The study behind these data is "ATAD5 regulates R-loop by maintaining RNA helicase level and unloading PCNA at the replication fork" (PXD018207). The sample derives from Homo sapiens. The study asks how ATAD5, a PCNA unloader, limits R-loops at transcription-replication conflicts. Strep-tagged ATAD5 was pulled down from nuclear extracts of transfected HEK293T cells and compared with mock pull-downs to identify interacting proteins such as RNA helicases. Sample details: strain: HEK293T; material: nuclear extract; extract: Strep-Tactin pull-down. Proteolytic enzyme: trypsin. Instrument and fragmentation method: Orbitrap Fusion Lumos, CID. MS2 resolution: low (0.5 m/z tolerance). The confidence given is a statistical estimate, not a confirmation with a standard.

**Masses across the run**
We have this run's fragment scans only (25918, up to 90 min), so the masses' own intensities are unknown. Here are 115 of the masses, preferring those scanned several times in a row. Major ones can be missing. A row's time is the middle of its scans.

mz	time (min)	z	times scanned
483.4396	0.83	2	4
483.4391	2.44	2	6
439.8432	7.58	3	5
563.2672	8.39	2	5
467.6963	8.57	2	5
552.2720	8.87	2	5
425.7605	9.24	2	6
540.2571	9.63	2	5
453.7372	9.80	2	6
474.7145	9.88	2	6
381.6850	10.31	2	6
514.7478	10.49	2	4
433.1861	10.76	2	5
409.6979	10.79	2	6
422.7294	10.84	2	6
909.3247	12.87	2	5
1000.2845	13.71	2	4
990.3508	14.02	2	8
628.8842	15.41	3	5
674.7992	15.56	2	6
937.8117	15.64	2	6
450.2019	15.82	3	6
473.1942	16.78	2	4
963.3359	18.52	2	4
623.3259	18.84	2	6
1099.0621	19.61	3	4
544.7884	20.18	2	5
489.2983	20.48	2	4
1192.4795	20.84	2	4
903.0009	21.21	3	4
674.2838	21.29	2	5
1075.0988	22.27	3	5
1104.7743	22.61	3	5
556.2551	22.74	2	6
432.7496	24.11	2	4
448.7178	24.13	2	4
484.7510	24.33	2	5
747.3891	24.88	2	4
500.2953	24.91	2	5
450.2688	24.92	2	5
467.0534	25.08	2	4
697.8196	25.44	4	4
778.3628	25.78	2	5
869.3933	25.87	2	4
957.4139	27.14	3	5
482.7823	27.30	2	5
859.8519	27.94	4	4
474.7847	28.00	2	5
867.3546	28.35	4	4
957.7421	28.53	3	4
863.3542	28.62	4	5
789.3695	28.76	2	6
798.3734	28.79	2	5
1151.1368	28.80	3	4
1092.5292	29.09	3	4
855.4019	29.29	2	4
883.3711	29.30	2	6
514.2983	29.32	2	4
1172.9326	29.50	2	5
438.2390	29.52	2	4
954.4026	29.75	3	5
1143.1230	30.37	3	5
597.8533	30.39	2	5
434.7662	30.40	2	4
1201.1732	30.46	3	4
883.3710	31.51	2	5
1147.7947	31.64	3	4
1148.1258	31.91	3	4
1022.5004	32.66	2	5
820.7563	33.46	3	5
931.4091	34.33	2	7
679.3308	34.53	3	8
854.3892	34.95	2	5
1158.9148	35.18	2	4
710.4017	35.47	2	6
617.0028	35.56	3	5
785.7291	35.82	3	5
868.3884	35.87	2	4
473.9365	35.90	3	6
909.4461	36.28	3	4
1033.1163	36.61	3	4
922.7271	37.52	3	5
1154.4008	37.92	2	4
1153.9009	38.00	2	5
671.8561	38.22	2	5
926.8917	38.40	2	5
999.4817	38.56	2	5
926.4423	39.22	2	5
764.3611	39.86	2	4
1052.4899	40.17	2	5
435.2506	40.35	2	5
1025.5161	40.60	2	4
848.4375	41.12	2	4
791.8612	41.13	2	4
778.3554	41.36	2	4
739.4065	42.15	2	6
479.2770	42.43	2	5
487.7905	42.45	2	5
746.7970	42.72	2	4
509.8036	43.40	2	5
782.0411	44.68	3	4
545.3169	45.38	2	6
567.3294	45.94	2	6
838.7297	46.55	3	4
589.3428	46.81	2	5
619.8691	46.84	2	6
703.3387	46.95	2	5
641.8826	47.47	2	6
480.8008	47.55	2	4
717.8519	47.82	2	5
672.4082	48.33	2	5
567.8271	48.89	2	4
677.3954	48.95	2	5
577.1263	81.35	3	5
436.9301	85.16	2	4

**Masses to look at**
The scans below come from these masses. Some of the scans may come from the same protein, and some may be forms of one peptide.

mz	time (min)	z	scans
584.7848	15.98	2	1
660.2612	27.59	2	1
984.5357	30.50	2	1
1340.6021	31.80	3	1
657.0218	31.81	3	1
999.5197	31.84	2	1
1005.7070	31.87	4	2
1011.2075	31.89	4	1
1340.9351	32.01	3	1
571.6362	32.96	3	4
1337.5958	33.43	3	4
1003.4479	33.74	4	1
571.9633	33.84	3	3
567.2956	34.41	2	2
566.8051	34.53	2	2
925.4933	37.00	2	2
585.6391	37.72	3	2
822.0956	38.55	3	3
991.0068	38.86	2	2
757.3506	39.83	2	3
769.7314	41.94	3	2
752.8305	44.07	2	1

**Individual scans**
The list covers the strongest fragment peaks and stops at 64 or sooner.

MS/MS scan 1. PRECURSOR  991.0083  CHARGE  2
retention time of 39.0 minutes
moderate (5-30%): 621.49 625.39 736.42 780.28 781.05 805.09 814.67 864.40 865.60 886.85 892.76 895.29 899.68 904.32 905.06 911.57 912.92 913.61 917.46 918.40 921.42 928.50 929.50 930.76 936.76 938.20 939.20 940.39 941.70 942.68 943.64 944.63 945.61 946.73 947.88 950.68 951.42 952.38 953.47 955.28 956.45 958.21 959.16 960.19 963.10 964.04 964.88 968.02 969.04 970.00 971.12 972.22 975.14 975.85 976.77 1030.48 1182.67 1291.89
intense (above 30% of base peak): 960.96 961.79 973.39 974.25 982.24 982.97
Top hit: (-17.03)-QLERDNAELENLIRER - fairly high, 90%
From: Keratin, type I cuticular Ha3-II (KRT33B, Q14525) (or a close relative), a common contaminant
Annotation:
b5 625.39
y12^2+ 736.42
y13^2+ 814.67
b8-H2O 921.42
precursor-H2O^2+ 982.24
precursor-NH3^2+ 982.97

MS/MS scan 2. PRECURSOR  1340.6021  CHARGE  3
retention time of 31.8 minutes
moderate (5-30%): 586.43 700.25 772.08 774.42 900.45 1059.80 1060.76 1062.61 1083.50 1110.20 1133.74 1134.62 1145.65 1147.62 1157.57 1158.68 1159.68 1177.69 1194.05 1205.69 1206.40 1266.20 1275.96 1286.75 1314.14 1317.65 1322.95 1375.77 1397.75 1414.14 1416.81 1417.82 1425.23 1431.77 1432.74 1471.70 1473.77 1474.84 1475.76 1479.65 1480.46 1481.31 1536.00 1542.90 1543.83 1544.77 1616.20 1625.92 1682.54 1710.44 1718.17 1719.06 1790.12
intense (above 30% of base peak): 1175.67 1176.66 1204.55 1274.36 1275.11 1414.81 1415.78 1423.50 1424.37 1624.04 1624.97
Top hit: SLLESEDC(+57.02)KLPSNPC(+57.02)ATTNAC(+57.02)EKPIGSC(+57.02)VTNPC(+57.02)GPR - fairly high, 90%
From: Keratin, type I cuticular Ha3-II (KRT33B, Q14525) (or a close relative), a common contaminant
Annotation:
y5 586.43
y14^2+ 772.08
b7 774.42
y8 900.45
y9 1060.76
b9 1062.61
y20^2+ 1110.20
y21^2+ 1145.65
y10 1147.62
b10-H2O 1157.57
b10 1175.67
b10 isotope 1176.66
y11 1204.55
y11 isotope 1205.69
y23^2+ 1274.36
y12 1317.65
y13-NH3 1397.75
y26-H2O^2+ 1414.14
y13 1414.81
y13 isotope 1415.78
y26^2+ 1423.50
b13 1473.77
b13 isotope 1474.84
y27^2+ 1479.65
y14 1542.90
y28^2+ 1543.83
y29^2+ 1624.04
b31^2+ 1718.17

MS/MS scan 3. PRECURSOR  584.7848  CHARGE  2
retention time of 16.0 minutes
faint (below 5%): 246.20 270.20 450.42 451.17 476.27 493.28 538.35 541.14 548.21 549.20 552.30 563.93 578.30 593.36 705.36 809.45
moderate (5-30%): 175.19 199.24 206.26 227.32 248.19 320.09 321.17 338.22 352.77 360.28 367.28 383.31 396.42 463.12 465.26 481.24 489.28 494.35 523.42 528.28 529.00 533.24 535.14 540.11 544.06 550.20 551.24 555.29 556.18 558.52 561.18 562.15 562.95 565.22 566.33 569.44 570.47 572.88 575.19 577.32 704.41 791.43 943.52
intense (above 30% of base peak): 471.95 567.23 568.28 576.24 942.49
Top hit: ILC(+47.98)SKSENAR - fairly high, 90%
From: Keratin, type I cuticular Ha3-II (KRT33B, Q14525) (or a close relative), a common contaminant
Annotation:
y1 175.19
a2 199.24
b2 227.32
y2 246.20
y6^2+ 352.77
y3 360.28
y7^2+ or b7-H2O^2+ 396.42
b4 465.26
y8^2+ 471.95
y4 489.28
y9^2+ 528.28
b5 593.36
y6 704.41
y6 isotope 705.36
y7 or b7-H2O 791.43
b7 809.45
y8 942.49
y8 isotope 943.52

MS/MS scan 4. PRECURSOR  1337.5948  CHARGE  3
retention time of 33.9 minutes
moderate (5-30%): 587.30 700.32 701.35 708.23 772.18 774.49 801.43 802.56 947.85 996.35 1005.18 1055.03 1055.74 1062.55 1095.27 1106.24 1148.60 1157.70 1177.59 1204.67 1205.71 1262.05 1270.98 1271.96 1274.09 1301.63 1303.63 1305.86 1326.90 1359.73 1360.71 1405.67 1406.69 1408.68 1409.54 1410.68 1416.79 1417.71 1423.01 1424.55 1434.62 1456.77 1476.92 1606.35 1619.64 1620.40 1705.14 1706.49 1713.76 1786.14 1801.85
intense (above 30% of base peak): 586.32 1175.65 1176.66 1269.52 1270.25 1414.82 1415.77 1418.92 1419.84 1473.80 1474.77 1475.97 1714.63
Top hit: SLLESEDC(+57.02)KLPSNPC(+57.02)ATTNAC(+47.98)EKPIGSC(+57.02)VTNPC(+57.02)GPR - very low, 35%
From: Keratin, type I cuticular Ha3-II (KRT33B, Q14525) (or a close relative), a common contaminant, if the peptide is right
Annotation:
y5 586.32
y5 isotope 587.30
y6 700.32
y6 isotope 701.35
y14^2+ 772.18
b7 774.49
y7 801.43
y7 isotope 802.56
y19^2+ 1055.03
b9 1062.55
b20^2+ 1095.27
b10-H2O 1157.70
b10 1175.65
b10 isotope 1176.66
y11 1204.67
y11 isotope 1205.71
y23^2+ 1269.52
y34^3+ 1270.98
y24^2+ 1326.90
b12 1359.73
b12 isotope 1360.71
y13 1414.82
y13 isotope 1415.77
y26^2+ 1418.92
b13-NH3 1456.77
b13 1473.80
y29^2+ 1619.64
b16 1801.85

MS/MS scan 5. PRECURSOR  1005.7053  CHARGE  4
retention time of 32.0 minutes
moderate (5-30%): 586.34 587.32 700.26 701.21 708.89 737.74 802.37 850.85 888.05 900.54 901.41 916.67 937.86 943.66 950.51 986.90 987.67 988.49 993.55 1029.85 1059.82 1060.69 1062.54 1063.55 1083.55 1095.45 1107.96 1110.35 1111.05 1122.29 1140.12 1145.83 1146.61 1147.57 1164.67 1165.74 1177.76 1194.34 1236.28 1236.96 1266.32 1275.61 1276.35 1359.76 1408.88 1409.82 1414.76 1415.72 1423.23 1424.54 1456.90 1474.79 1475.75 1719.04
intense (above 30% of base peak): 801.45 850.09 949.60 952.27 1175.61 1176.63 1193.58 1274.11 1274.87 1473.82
Same neutral mass as scan 2, in a different charge state and at about the same time. Recurring here: that scan's b13, y5, y8, y10, y13, y20^2+, y23^2+ and y26^2+.
Top hit: SLLESEDC(+57.02)KLPSNPC(+57.02)ATTNAC(+57.02)EKPIGSC(+57.02)VTNPC(+57.02)GPR - high, 99%
From: Keratin, type I cuticular Ha3-II (KRT33B, Q14525) (or a close relative), a common contaminant
Annotation:
y5 586.34
y5 isotope 587.32
y6 700.26
y6 isotope 701.21
y7 801.45
y7 isotope 802.37
y23^3+ 850.09
y24^3+ 888.05
y8 900.54
y16^2+ 916.67
b17^2+ or y17^2+ 952.27
b18-H2O^2+ 993.55
y28^3+ 1029.85
y19^2+ or b19^2+ 1059.82
b9 1062.54
y20^2+ 1110.35
y21^2+ or b31^3+ 1145.83
y10 1147.57
y31^3+ 1164.67
b10 1175.61
b10 isotope 1176.63
y32^3+ 1193.58
y33^3+ 1236.28
y23^2+ 1274.11
b12 1359.76
b25^2+ 1408.88
y13 1414.76
y13 isotope 1415.72
y26^2+ 1423.23
b13 1473.82
b13 isotope 1474.79

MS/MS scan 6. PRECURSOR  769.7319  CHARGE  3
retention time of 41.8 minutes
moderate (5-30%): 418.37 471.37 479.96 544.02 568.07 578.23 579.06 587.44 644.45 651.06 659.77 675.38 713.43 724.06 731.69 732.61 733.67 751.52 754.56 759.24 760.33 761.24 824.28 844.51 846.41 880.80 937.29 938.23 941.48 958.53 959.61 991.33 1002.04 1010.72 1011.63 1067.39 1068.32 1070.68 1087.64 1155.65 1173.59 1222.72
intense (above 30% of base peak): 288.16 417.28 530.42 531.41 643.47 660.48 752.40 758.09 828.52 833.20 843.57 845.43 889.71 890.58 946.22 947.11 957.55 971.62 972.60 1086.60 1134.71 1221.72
Top hit: QVVSSSEQLQSYQAEIIELR - high, 99%
From: Keratin, type I cuticular Ha3-II (KRT33B, Q14525) (or a close relative), a common contaminant
Annotation:
y2 288.16
y3 417.28
y3 isotope 418.37
y4 530.42
y4 isotope 531.41
b10^2+ 544.02
y9^2+ 568.07
b11^2+ 587.44
y5 643.47
y5 isotope 644.45
y11^2+ 675.38
b13-H2O^2+ 724.06
b15^2+ 833.20
y7 843.57
y7 isotope 844.51
b8 845.43
b8 isotope 846.41
b16^2+ 889.71
b9-NH3 941.48
b17^2+ 946.22
y8 971.62
y8 isotope 972.60
y17^2+ 991.33
b18^2+ 1010.72
b19^2+ 1067.39
b10 1086.60
b10 isotope 1087.64
y9 1134.71
b11-H2O 1155.65
b11 1173.59
y10 1221.72
y10 isotope 1222.72

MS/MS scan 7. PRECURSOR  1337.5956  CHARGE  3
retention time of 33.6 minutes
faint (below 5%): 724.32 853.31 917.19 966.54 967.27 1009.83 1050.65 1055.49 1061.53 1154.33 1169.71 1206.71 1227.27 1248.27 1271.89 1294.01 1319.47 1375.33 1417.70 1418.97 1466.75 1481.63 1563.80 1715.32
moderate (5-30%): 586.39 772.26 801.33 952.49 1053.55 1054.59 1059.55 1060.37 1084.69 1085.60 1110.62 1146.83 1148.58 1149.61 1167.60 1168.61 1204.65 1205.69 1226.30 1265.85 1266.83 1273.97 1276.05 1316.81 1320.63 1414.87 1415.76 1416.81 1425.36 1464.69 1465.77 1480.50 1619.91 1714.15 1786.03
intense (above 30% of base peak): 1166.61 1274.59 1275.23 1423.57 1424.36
Top hit: SLLESEDC(+47.98)KLPSNPC(+57.02)ATTNAC(+57.02)EKPIGSC(+57.02)VTNPC(+57.02)GPR - very low, 35%
From: Keratin, type I cuticular Ha3-II (KRT33B, Q14525) (or a close relative), a common contaminant, if the peptide is right
Annotation:
y5 586.39
y7 801.33
y19-H2O^2+ 1050.65
b9 1053.55
b9 isotope 1054.59
y19^2+ 1059.55
b10-H2O 1148.58
b10 1166.61
b10 isotope 1167.60
y11 1204.65
y13 or y26-NH3^2+ 1414.87
y26^2+ 1423.57
b13 1464.69
b13 isotope 1465.77

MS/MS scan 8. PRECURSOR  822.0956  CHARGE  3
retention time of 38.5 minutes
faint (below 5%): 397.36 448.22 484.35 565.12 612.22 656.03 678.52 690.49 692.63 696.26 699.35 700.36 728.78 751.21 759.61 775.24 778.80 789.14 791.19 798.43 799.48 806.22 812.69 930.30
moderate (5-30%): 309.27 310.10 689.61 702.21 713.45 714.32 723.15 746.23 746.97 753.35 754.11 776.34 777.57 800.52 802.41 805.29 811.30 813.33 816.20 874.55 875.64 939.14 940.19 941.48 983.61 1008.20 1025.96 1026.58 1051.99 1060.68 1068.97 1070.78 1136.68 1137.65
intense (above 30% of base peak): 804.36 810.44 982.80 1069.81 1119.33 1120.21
Top hit: QVVSSSEQLQSYQ(+0.98)AEIIELRR - low, 45% or QVVSSSEQLQ(+0.98)SYQAEIIELRR - very low, 30% or QVVSSSEQ(+0.98)LQSYQAEIIELRR - very low, 5%
These differ only in where the modification sits.
From: Keratin, type I cuticular Ha3-II (KRT33B, Q14525) (or a close relative), a common contaminant, if the peptide is right
Annotation for the leading candidate:
b3-H2O 309.27
b7-H2O 699.35
y18^3+ 713.45
y12^2+ 754.11
y6 799.48
y13^2+ 810.44
precursor-H2O^3+ 816.20
y14^2+ 874.55
y15^2+ 939.14
b9-NH3 941.48
y16^2+ 982.80
y17^2+ 1025.96
y18^2+ 1069.81
y19^2+ 1119.33

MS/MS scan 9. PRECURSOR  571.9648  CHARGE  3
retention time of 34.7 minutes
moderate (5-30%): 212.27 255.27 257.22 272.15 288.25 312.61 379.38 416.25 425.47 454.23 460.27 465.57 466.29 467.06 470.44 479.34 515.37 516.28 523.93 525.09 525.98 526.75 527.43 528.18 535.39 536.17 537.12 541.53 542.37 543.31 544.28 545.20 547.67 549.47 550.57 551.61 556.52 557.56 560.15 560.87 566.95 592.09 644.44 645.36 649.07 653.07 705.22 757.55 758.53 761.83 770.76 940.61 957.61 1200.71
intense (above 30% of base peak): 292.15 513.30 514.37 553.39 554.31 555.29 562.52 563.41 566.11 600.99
Top hit: QLER(+0.98)DNAELENLIR - medium, 70% or Q(+0.98)LERDNAELENLIR - very low, 10% or QLERDN(+0.98)AELENLIR - very low, 5%
These differ only in where the modification sits.
From: Keratin, type I cuticular Ha3-II (KRT33B, Q14525) (or a close relative), a common contaminant
Annotation for the leading candidate:
y2 288.25
b6^2+ or y6^2+ 379.38
b8-H2O^2+ or y8-H2O^2+ 470.44
b8^2+ or y8^2+ 479.34
y9^2+ or b9^2+ 536.17
precursor-H2O^3+ 566.11
y5 644.44
y5 isotope 645.36
y6 757.55
b13^2+ 770.76
y8 957.61

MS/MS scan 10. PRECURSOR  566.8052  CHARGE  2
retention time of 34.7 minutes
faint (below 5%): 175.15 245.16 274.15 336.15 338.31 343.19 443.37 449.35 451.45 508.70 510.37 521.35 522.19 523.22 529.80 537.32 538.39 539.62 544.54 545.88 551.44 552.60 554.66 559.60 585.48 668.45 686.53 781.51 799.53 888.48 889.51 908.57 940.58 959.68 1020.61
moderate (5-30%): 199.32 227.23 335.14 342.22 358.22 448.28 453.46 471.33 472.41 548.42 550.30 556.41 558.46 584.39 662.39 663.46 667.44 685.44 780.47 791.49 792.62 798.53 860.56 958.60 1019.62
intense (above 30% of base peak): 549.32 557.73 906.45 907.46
Top hit: ILDELTLC(+57.02)R - high, 99%
From: Keratin, type I cuticular Ha3-II (KRT33B, Q14525) (or a close relative), a common contaminant
Annotation:
y1 175.15
a2 199.32
b2 227.23
y2 335.14
b3 342.22
a4 443.37
y3 448.28
y3 isotope 449.35
b4 471.33
b4 isotope 472.41
y8^2+ 510.37
y4 549.32
y4 isotope 550.30
a5 556.41
precursor-H2O^2+ 557.73
b5 584.39
b5 isotope 585.48
y5 662.39
y5 isotope 663.46
b6-H2O 667.44
b6 685.44
b6 isotope 686.53
b7-H2O 780.47
y6 791.49
y6 isotope 792.62
b7 798.53
b7 isotope 799.53
y7-H2O 888.48
y7 906.45
y7 isotope 907.46
b8-H2O 940.58
b8 958.60
b8 isotope 959.68
y8 1019.62
y8 isotope 1020.61

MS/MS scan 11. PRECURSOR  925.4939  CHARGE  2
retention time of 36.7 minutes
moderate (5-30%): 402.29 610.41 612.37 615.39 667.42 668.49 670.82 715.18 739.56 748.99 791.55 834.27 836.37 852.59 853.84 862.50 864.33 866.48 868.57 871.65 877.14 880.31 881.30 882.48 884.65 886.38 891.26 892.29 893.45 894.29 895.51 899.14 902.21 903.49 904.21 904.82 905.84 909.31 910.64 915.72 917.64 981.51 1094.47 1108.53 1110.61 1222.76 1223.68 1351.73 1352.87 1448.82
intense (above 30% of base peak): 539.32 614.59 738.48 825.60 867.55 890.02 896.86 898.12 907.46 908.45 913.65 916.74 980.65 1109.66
Top hit: TVNALEIELQ(+0.98)AQHNLR - fairly high, 85% or TVNALEIELQAQ(+0.98)HNLR - very low, 10%
These differ only in where the modification sits.
From: Keratin, type I cuticular Ha3-II (KRT33B, Q14525) (or a close relative), a common contaminant
Annotation for the leading candidate:
y3 402.29
y4 539.32
b6-H2O 610.41
y5 667.42
y6 738.48
y6 isotope 739.56
y14^2+ 825.60
b8-H2O 852.59
y7 867.55
y7 isotope 868.57
precursor-H2O^2+ 916.74
y8 980.65
y8 isotope 981.51
y9 1109.66
y9 isotope 1110.61
y10 1222.76
y10 isotope 1223.68
y11 1351.73
y11 isotope 1352.87
b13 1448.82

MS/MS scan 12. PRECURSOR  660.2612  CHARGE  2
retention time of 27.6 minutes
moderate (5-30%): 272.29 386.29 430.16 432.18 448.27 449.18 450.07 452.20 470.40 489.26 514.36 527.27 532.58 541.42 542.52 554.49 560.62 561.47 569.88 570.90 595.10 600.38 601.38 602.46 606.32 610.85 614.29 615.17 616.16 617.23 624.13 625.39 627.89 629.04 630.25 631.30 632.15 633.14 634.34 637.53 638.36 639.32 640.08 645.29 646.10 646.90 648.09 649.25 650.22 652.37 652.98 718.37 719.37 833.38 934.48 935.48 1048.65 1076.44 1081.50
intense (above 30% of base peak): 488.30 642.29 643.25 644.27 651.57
Top hit: SRC(+57.02)GPC(+57.02)N(+0.98)TFGY - fairly high, 90%
From: Keratin, type I cuticular Ha3-II (KRT33B, Q14525) (or a close relative), a common contaminant
Annotation:
y3 or b3-H2O 386.29
precursor-H2O^2+ 651.57
b6 718.37
b7 833.38
b8 934.48
y9 1076.44
b9 1081.50

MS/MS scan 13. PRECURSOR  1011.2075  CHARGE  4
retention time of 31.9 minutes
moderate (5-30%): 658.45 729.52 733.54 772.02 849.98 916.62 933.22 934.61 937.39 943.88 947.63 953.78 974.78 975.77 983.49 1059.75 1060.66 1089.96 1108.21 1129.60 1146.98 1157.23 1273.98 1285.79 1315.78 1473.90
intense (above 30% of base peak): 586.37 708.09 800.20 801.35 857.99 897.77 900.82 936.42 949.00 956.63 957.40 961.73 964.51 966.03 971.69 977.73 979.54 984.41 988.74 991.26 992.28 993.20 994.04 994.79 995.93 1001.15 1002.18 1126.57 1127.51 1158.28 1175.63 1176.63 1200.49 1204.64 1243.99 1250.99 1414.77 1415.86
Top hit: SLLESEDC(+57.02)KLPSNPC(+57.02)ATTNAC(+57.02)EKPIGSC(+57.02)VTNPC(+57.02)GPR, carrying a sodium ion in place of a proton (+21.982 Da) at an undetermined site - low, 40%
From: Keratin, type I cuticular Ha3-II (KRT33B, Q14525) (or a close relative), a common contaminant, if the peptide is right
Annotation:
y5 586.37
y14^2+ 772.02
b8 934.61
y26^3+ 956.63
b26^3+ 966.03
b19^2+ 1059.75
y9 1060.66
y10-H2O 1129.60
b10 1175.63
b10 isotope 1176.63
y11 1204.64
b22^2+ 1250.99
y13 1414.77
y13 isotope 1415.86
b13 1473.90

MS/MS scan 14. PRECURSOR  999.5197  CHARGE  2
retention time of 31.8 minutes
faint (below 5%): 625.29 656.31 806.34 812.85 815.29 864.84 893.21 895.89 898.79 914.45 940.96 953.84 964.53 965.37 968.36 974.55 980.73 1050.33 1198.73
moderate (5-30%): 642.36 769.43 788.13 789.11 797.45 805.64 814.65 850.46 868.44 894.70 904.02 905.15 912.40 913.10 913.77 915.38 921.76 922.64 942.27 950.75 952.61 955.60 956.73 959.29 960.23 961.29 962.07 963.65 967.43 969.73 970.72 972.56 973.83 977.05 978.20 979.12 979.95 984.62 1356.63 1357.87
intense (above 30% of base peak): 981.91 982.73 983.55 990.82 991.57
Top hit: QLERDNAELENLIRER - fairly high, 90%
From: Keratin, type I cuticular Ha3-II (KRT33B, Q14525) (or a close relative), a common contaminant
Annotation:
b5-NH3 625.29
b5 642.36
y7-NH3 or b15^2+ 912.40
precursor-H2O^2+ 990.82
b10 1198.73
y11 1356.63

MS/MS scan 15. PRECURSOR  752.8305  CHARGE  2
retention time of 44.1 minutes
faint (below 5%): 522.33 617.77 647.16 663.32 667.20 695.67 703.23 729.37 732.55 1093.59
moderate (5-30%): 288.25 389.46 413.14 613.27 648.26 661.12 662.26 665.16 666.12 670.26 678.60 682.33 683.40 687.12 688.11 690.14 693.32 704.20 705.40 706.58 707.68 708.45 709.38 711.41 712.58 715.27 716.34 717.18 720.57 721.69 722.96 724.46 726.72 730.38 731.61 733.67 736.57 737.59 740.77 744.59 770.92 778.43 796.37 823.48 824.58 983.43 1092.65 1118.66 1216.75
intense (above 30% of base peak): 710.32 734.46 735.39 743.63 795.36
Top hit: PYNFC(+57.02)LPSLSC(+47.98)R - fairly high, 85%
From: Keratin, type I cuticular Ha3-II (KRT33B, Q14525) (or a close relative), a common contaminant
Annotation:
y3 413.14
b4 522.33
y5 613.27
b5-NH3 665.16
b5 682.33
b5 isotope 683.40
y6-NH3 693.32
y11^2+ 704.20
y6 710.32
y6 isotope 711.41
precursor-H2O^2+ 743.63
b6-NH3 778.43
b6 795.36
b6 isotope 796.37
y7 823.48
y7 isotope 824.58
y8 983.43
b9 1092.65
b9 isotope 1093.59

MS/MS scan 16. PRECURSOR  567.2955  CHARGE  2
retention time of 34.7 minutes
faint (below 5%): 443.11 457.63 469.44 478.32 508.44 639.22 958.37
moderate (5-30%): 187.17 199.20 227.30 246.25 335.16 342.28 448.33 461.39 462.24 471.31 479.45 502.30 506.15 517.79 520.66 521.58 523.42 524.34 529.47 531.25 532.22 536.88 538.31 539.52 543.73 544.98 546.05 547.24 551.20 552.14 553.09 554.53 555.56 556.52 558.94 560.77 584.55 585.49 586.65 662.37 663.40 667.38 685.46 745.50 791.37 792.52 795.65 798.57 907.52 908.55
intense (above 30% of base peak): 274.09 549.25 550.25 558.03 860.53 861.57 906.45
Top hit: ILDELTLC(+57.02)R with an M+1 precursor - fairly high, 90%
From: Keratin, type I cuticular Ha3-II (KRT33B, Q14525) (or a close relative), a common contaminant
Annotation:
a2 199.20
b2 227.30
y2 335.16
b3 342.28
y3 448.33
b4 471.31
y4-H2O 531.25
y4 549.25
y4 isotope 550.25
precursor-H2O^2+ 558.03
y5 662.37
y5 isotope 663.40
b6-H2O 667.38
b6 685.46
y6 791.37
b7 798.57
y7 906.45
y7 isotope 907.52

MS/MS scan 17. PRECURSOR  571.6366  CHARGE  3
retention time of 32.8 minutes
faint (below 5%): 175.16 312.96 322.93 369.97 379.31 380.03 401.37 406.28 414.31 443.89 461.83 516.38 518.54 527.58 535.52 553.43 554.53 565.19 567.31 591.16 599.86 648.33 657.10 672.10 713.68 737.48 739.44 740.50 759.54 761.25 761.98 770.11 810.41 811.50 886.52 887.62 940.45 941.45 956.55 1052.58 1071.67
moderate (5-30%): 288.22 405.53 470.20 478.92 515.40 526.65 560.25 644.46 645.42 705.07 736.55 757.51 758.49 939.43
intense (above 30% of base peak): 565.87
Top hit: QLERDNAELENLIR - high, 99%
From: Keratin, type I cuticular Ha3-II (KRT33B, Q14525) (or a close relative), a common contaminant
Annotation:
y2 288.22
y3 401.37
b8^2+ 478.92
y4 515.40
y4 isotope 516.38
b9-H2O^2+ or b9-NH3^2+ 526.65
b9^2+ 535.52
precursor-H2O^3+ 565.87
y5 644.46
y5 isotope 645.42
b12^2+ 713.68
y12^2+ 736.55
y6 757.51
y6 isotope 758.49
b13^2+ 770.11
b7-NH3 810.41
b7-NH3 isotope 811.50
y7 886.52
y7 isotope 887.62
b8-NH3 939.43
b8-NH3 isotope 940.45
y9 1071.67

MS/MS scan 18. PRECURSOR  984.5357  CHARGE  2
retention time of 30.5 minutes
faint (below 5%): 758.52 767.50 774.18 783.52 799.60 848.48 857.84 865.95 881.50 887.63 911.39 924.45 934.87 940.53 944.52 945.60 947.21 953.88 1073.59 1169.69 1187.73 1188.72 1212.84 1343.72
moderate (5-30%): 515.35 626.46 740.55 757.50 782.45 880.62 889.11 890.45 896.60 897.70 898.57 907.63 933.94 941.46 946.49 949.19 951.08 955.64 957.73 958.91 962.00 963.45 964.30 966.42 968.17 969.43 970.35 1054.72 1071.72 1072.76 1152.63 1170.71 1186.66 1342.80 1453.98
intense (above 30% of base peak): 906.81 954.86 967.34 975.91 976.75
Against scan 17, this peptide measures about 255.17 Da heavier. Shared peaks include scan 17's y4, y6 and y9.
Top hit: VRQLERDNAELENLIR - fairly high, 90%
From: Keratin, type I cuticular Ha3-II (KRT33B, Q14525) (or a close relative), a common contaminant
Annotation:
y4 515.35
b5 626.46
y6-NH3 740.55
y6 757.50
b6 782.45
b7-NH3 880.62
b7-NH3 isotope 881.50
b7 897.70
b7 isotope 898.57
y8-NH3 940.53
y8 957.73
precursor-H2O^2+ 975.91
y9 1071.72
y9 isotope 1072.76
y10-NH3 1169.69
y10 1186.66
y10 isotope 1187.73
y11 1342.80
y11 isotope 1343.72

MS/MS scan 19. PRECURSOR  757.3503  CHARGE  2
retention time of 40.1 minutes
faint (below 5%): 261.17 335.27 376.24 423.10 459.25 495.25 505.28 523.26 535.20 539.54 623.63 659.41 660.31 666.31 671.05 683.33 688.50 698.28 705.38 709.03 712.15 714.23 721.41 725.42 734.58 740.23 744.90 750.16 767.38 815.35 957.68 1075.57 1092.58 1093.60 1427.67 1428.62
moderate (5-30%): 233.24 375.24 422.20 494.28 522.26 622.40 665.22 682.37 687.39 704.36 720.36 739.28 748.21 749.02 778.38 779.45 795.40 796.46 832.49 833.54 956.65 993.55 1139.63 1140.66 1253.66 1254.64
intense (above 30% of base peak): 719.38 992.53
Compared with scan 15, this peptide measures about 9.04 Da heavier. Recurring here: scan 15's b4, b5, b6 and b9. Moved by the same mass: scan 15's y3 to 422.20, y5 to 622.40, y6 to 719.38, y7 to 832.49, y8 to 992.53.
Top hit: PYNFC(+57.02)LPSLSC(+57.02)R - high, 99%
From: Keratin, type I cuticular Ha3-II (KRT33B, Q14525) (or a close relative), a common contaminant
Annotation:
a2 233.24
b2 261.17
y2 335.27
b3 375.24
b3 isotope 376.24
y3 422.20
y3 isotope 423.10
a4 494.28
b4-NH3 505.28
b4 522.26
b4 isotope 523.26
y4 535.20
y5 622.40
b5-NH3 665.22
b5-NH3 isotope 666.31
b5 682.37
b5 isotope 683.33
y11^2+ 709.03
y6 719.38
y6 isotope 720.36
a6 767.38
b6-NH3 778.38
b6-NH3 isotope 779.45
b6 795.40
b6 isotope 796.46
y7 832.49
y7 isotope 833.54
y8 992.53
y8 isotope 993.55
b9-NH3 1075.57
b9 1092.58
b9 isotope 1093.60
y9 1139.63
y9 isotope 1140.66
y10 1253.66
y10 isotope 1254.64

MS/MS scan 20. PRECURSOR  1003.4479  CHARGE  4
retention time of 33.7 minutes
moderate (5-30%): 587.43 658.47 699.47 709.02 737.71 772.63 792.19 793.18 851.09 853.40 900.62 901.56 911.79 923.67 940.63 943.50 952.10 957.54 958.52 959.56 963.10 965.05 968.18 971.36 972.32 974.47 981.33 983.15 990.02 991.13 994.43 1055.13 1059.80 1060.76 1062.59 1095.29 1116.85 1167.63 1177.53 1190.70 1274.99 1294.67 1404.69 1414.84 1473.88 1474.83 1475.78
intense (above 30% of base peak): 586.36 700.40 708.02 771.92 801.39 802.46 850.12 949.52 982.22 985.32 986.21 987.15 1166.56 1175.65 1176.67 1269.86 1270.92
Top hit: SLLESEDC(+57.02)KLPSNPC(+57.02)ATTNAC(+47.98)EKPIGSC(+57.02)VTNPC(+57.02)GPR - low, 40%
From: Keratin, type I cuticular Ha3-II (KRT33B, Q14525) (or a close relative), a common contaminant, if the peptide is right
Annotation:
y5 586.36
y5 isotope 587.43
y6 700.40
y13^2+ 708.02
b13^2+ or y20^3+ 737.71
y14^2+ 771.92
y7 801.39
y8 900.62
b17^2+ 952.10
y19^2+ 1055.13
b19^2+ 1059.80
b9 1062.59
b20^2+ 1095.29
b10 1175.65
b10 isotope 1176.67
y23^2+ 1269.86
y13 1414.84
b13 1473.88
b13 isotope 1474.83

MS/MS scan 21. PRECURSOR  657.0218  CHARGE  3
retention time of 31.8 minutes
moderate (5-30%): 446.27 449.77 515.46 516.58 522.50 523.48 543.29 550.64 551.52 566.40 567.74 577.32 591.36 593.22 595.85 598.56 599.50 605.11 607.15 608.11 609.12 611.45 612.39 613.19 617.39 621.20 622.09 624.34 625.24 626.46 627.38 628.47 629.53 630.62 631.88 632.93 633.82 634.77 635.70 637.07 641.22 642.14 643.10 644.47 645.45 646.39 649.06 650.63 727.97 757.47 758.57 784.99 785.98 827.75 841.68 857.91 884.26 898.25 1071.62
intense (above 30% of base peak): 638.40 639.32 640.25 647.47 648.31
Top hit: VRQLER(+0.98)DNAELENLIR - low, 45% or VRQ(+0.98)LERDNAELENLIR - very low, 30% or VRQLERDN(+0.98)AELENLIR - very low, 15%
These differ only in where the modification sits.
From: Keratin, type I cuticular Ha3-II (KRT33B, Q14525) (or a close relative), a common contaminant
Annotation for the leading candidate:
b7^2+ 449.77
y4 515.46
b10^2+ 607.15
b5 or y5-H2O 626.46
y5 644.47
b12^2+ or y12-H2O^2+ 727.97
y6 757.47
b14^2+ 841.68
b15^2+ or b7 898.25
y9 1071.62

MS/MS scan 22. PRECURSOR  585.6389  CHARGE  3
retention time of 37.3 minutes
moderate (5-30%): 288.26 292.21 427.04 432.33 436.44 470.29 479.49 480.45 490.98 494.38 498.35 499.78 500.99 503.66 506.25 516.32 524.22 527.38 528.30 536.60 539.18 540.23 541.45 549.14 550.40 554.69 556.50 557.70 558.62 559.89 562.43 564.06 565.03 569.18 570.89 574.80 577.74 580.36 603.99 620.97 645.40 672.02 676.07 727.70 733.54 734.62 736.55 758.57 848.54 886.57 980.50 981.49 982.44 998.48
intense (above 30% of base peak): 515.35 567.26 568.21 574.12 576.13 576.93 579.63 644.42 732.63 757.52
Against scan 17, the neutral mass is about 42.01 Da heavier. Recurring here: that scan's y2, y4, y5, y6, y7 and y12^2+. Moved by the same mass, divided by the ion's charge: that scan's b8^2+ to 499.78, b9^2+ to 556.50, b12^2+ to 734.62.
Top hit: (+42.01)-QLERDNAELENLIR - fairly high, 85%
From: Keratin, type I cuticular Ha3-II (KRT33B, Q14525) (or a close relative), a common contaminant
Annotation:
y2 288.26
y8^2+ 479.49
y4-NH3 498.35
b8^2+ 499.78
y4 515.35
y4 isotope 516.32
y9^2+ 536.60
b9^2+ 556.50
precursor-H2O^3+ 579.63
b10^2+ 620.97
y5 644.42
y5 isotope 645.40
y11^2+ 672.02
b12^2+ 734.62
y12^2+ 736.55
y6 757.52
y6 isotope 758.57
y7 886.57
b8 998.48

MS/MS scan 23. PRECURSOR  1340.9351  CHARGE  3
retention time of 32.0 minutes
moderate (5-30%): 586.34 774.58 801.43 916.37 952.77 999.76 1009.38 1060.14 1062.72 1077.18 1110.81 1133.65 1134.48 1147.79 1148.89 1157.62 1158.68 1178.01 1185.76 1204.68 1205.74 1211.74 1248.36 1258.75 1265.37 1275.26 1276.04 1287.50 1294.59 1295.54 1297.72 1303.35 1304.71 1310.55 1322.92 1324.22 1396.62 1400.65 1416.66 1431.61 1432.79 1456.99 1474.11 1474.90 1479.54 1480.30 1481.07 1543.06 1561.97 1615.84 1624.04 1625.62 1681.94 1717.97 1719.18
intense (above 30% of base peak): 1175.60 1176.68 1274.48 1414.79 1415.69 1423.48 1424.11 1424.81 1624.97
Against scan 5, this peptide measures about 0.99 Da heavier. Shared peaks include scan 5's b9, y5, y7, y13, y20^2+ and y26^2+.
Top hit: SLLESEDC(+57.02)KLPSNPC(+57.02)ATTN(+0.98)AC(+57.02)EKPIGSC(+57.02)VTNPC(+57.02)GPR - medium, 65% or SLLESEDC(+57.02)KLPSN(+0.98)PC(+57.02)ATTNAC(+57.02)EKPIGSC(+57.02)VTNPC(+57.02)GPR - very low, 10%
These differ only in where the modification sits.
From: Keratin, type I cuticular Ha3-II (KRT33B, Q14525) (or a close relative), a common contaminant, if the peptide is right
Annotation for the leading candidate:
y5 586.34
b7 774.58
y7 801.43
b8-H2O or y16^2+ 916.37
y18^2+ 1009.38
y19^2+ or b19^2+ 1060.14
b9 1062.72
y20^2+ 1110.81
b10-H2O 1157.62
b10-H2O isotope 1158.68
b10 or b21^2+ 1175.60
y11 1204.68
y11 isotope 1205.74
y23^2+ or y34^3+ 1274.48
y13-H2O 1396.62
y13 1414.79
y13 isotope 1415.69
y26^2+ 1423.48
y27^2+ 1480.30
y30^2+ 1681.94

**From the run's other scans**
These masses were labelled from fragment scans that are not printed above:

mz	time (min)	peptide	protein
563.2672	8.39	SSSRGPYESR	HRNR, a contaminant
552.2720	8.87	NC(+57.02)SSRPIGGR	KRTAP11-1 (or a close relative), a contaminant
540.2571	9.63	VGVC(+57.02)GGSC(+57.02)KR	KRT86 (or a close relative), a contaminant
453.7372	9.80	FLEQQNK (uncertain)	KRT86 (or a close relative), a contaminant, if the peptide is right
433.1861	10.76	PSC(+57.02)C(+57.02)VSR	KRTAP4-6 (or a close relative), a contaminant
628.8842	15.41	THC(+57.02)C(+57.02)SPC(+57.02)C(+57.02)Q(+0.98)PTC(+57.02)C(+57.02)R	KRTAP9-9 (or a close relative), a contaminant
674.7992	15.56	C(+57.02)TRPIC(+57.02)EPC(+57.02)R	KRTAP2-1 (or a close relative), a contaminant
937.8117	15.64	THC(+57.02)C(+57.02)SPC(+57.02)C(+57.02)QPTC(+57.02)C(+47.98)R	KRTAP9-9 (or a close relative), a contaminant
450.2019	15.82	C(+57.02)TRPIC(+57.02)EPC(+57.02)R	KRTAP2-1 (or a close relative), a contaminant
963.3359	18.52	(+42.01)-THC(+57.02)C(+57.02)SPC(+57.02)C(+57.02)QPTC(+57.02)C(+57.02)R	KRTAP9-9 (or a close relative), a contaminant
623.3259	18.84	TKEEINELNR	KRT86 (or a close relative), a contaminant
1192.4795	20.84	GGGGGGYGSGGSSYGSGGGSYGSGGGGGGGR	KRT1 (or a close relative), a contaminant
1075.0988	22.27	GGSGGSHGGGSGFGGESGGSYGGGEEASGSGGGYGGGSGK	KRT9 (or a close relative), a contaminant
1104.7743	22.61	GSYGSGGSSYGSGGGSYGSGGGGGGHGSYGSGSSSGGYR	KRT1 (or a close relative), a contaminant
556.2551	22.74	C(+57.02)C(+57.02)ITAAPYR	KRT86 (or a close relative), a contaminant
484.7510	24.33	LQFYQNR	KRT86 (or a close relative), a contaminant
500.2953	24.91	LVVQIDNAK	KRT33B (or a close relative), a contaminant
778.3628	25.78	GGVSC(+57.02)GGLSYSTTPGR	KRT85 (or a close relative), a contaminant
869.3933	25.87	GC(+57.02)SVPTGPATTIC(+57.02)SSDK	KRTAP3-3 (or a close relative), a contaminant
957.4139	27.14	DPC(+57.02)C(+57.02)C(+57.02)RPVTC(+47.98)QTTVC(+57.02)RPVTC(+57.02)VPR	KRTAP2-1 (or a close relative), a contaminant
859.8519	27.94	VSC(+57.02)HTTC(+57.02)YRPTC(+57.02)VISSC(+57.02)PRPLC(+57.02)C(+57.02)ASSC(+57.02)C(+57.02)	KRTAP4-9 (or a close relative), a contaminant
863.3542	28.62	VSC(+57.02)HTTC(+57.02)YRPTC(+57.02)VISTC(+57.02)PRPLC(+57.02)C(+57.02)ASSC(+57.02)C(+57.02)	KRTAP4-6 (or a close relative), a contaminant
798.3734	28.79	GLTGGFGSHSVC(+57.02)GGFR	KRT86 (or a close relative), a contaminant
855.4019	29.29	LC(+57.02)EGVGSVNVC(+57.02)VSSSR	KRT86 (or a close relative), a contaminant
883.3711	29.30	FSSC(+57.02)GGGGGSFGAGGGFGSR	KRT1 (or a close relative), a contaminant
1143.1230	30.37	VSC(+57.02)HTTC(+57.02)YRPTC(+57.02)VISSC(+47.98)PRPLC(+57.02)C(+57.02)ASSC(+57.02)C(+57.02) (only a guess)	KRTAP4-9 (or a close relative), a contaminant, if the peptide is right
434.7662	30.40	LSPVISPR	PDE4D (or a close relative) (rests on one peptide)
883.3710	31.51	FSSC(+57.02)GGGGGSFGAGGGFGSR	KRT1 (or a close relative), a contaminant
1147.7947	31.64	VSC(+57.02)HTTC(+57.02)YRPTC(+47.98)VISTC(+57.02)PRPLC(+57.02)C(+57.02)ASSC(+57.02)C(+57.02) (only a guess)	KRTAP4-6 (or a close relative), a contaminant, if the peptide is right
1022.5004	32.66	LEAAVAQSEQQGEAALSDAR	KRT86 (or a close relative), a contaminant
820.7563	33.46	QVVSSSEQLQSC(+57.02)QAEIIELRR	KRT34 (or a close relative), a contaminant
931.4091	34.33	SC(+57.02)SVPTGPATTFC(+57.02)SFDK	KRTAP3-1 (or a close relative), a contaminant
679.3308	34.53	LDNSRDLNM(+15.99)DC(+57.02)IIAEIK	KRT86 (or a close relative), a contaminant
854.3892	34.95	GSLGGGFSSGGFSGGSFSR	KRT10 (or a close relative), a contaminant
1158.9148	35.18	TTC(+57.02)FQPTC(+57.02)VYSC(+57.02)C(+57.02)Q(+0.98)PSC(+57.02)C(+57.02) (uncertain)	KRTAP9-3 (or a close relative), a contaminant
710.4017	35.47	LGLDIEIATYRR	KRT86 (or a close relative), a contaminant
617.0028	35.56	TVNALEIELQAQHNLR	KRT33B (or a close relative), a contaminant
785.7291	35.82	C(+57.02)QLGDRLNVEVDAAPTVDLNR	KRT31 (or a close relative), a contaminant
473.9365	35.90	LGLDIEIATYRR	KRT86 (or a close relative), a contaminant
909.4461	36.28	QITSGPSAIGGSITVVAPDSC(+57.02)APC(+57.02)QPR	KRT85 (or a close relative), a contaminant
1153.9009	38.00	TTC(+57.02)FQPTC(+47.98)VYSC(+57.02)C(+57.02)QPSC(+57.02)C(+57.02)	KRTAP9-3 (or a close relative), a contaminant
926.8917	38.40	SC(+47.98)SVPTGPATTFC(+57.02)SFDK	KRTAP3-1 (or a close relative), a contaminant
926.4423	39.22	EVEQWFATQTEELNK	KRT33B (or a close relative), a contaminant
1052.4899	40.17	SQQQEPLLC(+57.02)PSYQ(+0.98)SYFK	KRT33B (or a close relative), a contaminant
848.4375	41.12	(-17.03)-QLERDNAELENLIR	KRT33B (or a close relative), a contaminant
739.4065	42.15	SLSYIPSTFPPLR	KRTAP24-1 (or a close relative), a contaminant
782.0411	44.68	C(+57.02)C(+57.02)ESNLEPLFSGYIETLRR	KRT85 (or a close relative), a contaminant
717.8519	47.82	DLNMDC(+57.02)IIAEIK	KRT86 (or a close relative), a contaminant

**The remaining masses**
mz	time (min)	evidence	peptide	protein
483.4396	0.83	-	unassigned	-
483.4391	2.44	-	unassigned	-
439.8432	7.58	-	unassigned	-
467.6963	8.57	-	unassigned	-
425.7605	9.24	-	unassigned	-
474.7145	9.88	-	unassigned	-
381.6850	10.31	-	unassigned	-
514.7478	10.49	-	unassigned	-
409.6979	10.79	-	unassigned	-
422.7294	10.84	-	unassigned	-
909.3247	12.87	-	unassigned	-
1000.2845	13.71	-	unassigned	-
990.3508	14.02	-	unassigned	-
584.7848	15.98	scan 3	ILC(+47.98)SKSENAR	KRT33B (or a close relative), a contaminant
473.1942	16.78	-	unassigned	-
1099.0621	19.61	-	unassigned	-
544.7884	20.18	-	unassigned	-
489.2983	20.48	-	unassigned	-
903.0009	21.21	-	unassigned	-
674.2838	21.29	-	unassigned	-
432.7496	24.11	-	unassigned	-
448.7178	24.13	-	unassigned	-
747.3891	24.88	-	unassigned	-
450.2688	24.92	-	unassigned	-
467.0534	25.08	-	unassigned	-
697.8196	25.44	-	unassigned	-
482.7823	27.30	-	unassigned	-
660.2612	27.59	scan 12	SRC(+57.02)GPC(+57.02)N(+0.98)TFGY	KRT33B (or a close relative), a contaminant
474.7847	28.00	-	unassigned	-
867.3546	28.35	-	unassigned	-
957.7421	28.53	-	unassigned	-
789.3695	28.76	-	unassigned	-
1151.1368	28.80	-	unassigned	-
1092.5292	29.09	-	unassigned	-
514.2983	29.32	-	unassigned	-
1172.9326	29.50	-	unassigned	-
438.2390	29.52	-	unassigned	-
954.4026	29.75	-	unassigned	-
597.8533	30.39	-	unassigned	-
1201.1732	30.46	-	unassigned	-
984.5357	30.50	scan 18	VRQLERDNAELENLIR	KRT33B (or a close relative), a contaminant
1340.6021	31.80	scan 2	SLLESEDC(+57.02)KLPSNPC(+57.02)ATTNAC(+57.02)EKPIGSC(+57.02)VTNPC(+57.02)GPR	KRT33B (or a close relative), a contaminant
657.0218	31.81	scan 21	VRQLER(+0.98)DNAELENLIR (site uncertain)	KRT33B (or a close relative), a contaminant
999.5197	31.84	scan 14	QLERDNAELENLIRER	KRT33B (or a close relative), a contaminant
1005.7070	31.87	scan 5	SLLESEDC(+57.02)KLPSNPC(+57.02)ATTNAC(+57.02)EKPIGSC(+57.02)VTNPC(+57.02)GPR	KRT33B (or a close relative), a contaminant
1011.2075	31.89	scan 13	SLLESEDC(+57.02)KLPSNPC(+57.02)ATTNAC(+57.02)EKPIGSC(+57.02)VTNPC(+57.02)GPR and a sodium ion in place of a proton (+21.982 Da), position not fixed by the fragments (only a guess)	KRT33B (or a close relative), a contaminant, if the peptide is right
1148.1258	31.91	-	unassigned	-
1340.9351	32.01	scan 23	SLLESEDC(+57.02)KLPSNPC(+57.02)ATTN(+0.98)AC(+57.02)EKPIGSC(+57.02)VTNPC(+57.02)GPR (uncertain)	KRT33B (or a close relative), a contaminant, if the peptide is right
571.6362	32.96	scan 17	QLERDNAELENLIR	KRT33B (or a close relative), a contaminant
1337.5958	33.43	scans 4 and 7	SLLESEDC(+57.02)KLPSNPC(+57.02)ATTNAC(+47.98)EKPIGSC(+57.02)VTNPC(+57.02)GPR (only a guess)	KRT33B (or a close relative), a contaminant, if the peptide is right
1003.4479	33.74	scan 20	SLLESEDC(+57.02)KLPSNPC(+57.02)ATTNAC(+47.98)EKPIGSC(+57.02)VTNPC(+57.02)GPR (only a guess)	KRT33B (or a close relative), a contaminant, if the peptide is right
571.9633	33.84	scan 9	QLER(+0.98)DNAELENLIR (site uncertain)	KRT33B (or a close relative), a contaminant
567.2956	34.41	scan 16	ILDELTLC(+57.02)R with an M+1 precursor	KRT33B (or a close relative), a contaminant
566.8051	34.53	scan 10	ILDELTLC(+57.02)R	KRT33B (or a close relative), a contaminant
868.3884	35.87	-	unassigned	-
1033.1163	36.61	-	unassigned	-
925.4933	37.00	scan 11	TVNALEIELQ(+0.98)AQHNLR (site uncertain)	KRT33B (or a close relative), a contaminant
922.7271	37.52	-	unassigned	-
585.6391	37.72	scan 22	(+42.01)-QLERDNAELENLIR	KRT33B (or a close relative), a contaminant
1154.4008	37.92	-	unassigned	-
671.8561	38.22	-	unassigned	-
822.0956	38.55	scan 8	QVVSSSEQLQSYQ(+0.98)AEIIELRR (only a guess)	KRT33B (or a close relative), a contaminant, if the peptide is right
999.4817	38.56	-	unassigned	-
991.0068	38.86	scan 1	(-17.03)-QLERDNAELENLIRER	KRT33B (or a close relative), a contaminant
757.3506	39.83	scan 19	PYNFC(+57.02)LPSLSC(+57.02)R	KRT33B (or a close relative), a contaminant
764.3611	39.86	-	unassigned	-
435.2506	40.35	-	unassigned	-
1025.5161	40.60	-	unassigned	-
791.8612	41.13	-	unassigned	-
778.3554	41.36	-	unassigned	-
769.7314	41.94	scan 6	QVVSSSEQLQSYQAEIIELR	KRT33B (or a close relative), a contaminant
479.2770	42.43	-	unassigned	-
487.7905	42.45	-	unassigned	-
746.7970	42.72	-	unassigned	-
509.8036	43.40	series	likely a PEG-type polymer or detergent, in a series 44.026 Da apart in neutral mass	-
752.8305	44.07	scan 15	PYNFC(+57.02)LPSLSC(+47.98)R	KRT33B (or a close relative), a contaminant
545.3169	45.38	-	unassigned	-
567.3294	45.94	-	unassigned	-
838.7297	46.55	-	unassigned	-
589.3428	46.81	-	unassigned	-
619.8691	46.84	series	likely a PEG-type polymer or detergent, in a series 44.026 Da apart in neutral mass	-
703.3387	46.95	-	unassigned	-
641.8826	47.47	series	likely a PEG-type polymer or detergent, in a series 44.026 Da apart in neutral mass	-
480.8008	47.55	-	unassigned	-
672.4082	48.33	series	likely a PEG-type polymer or detergent, in a series 44.026 Da apart in neutral mass	-
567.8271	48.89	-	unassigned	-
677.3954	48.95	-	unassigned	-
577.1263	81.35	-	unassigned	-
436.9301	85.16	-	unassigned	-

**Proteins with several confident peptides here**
- Scans 1, 2, 3, 5, 6, 9, 10, 11, 12, 14, 15, 16, 17, 18, 19, 21 and 22: 10 peptides of Keratin, type I cuticular Ha3-II (KRT33B, Q14525), a common contaminant. These scans cover residues 2-13, 74-91, 117-126, 165-173, 257-276, 278-293 and 358-404 of its 404 residues. 8 of the peptides could also come from a close relative. Scans 4, 7, 8, 13, 20 and 23 may belong here too.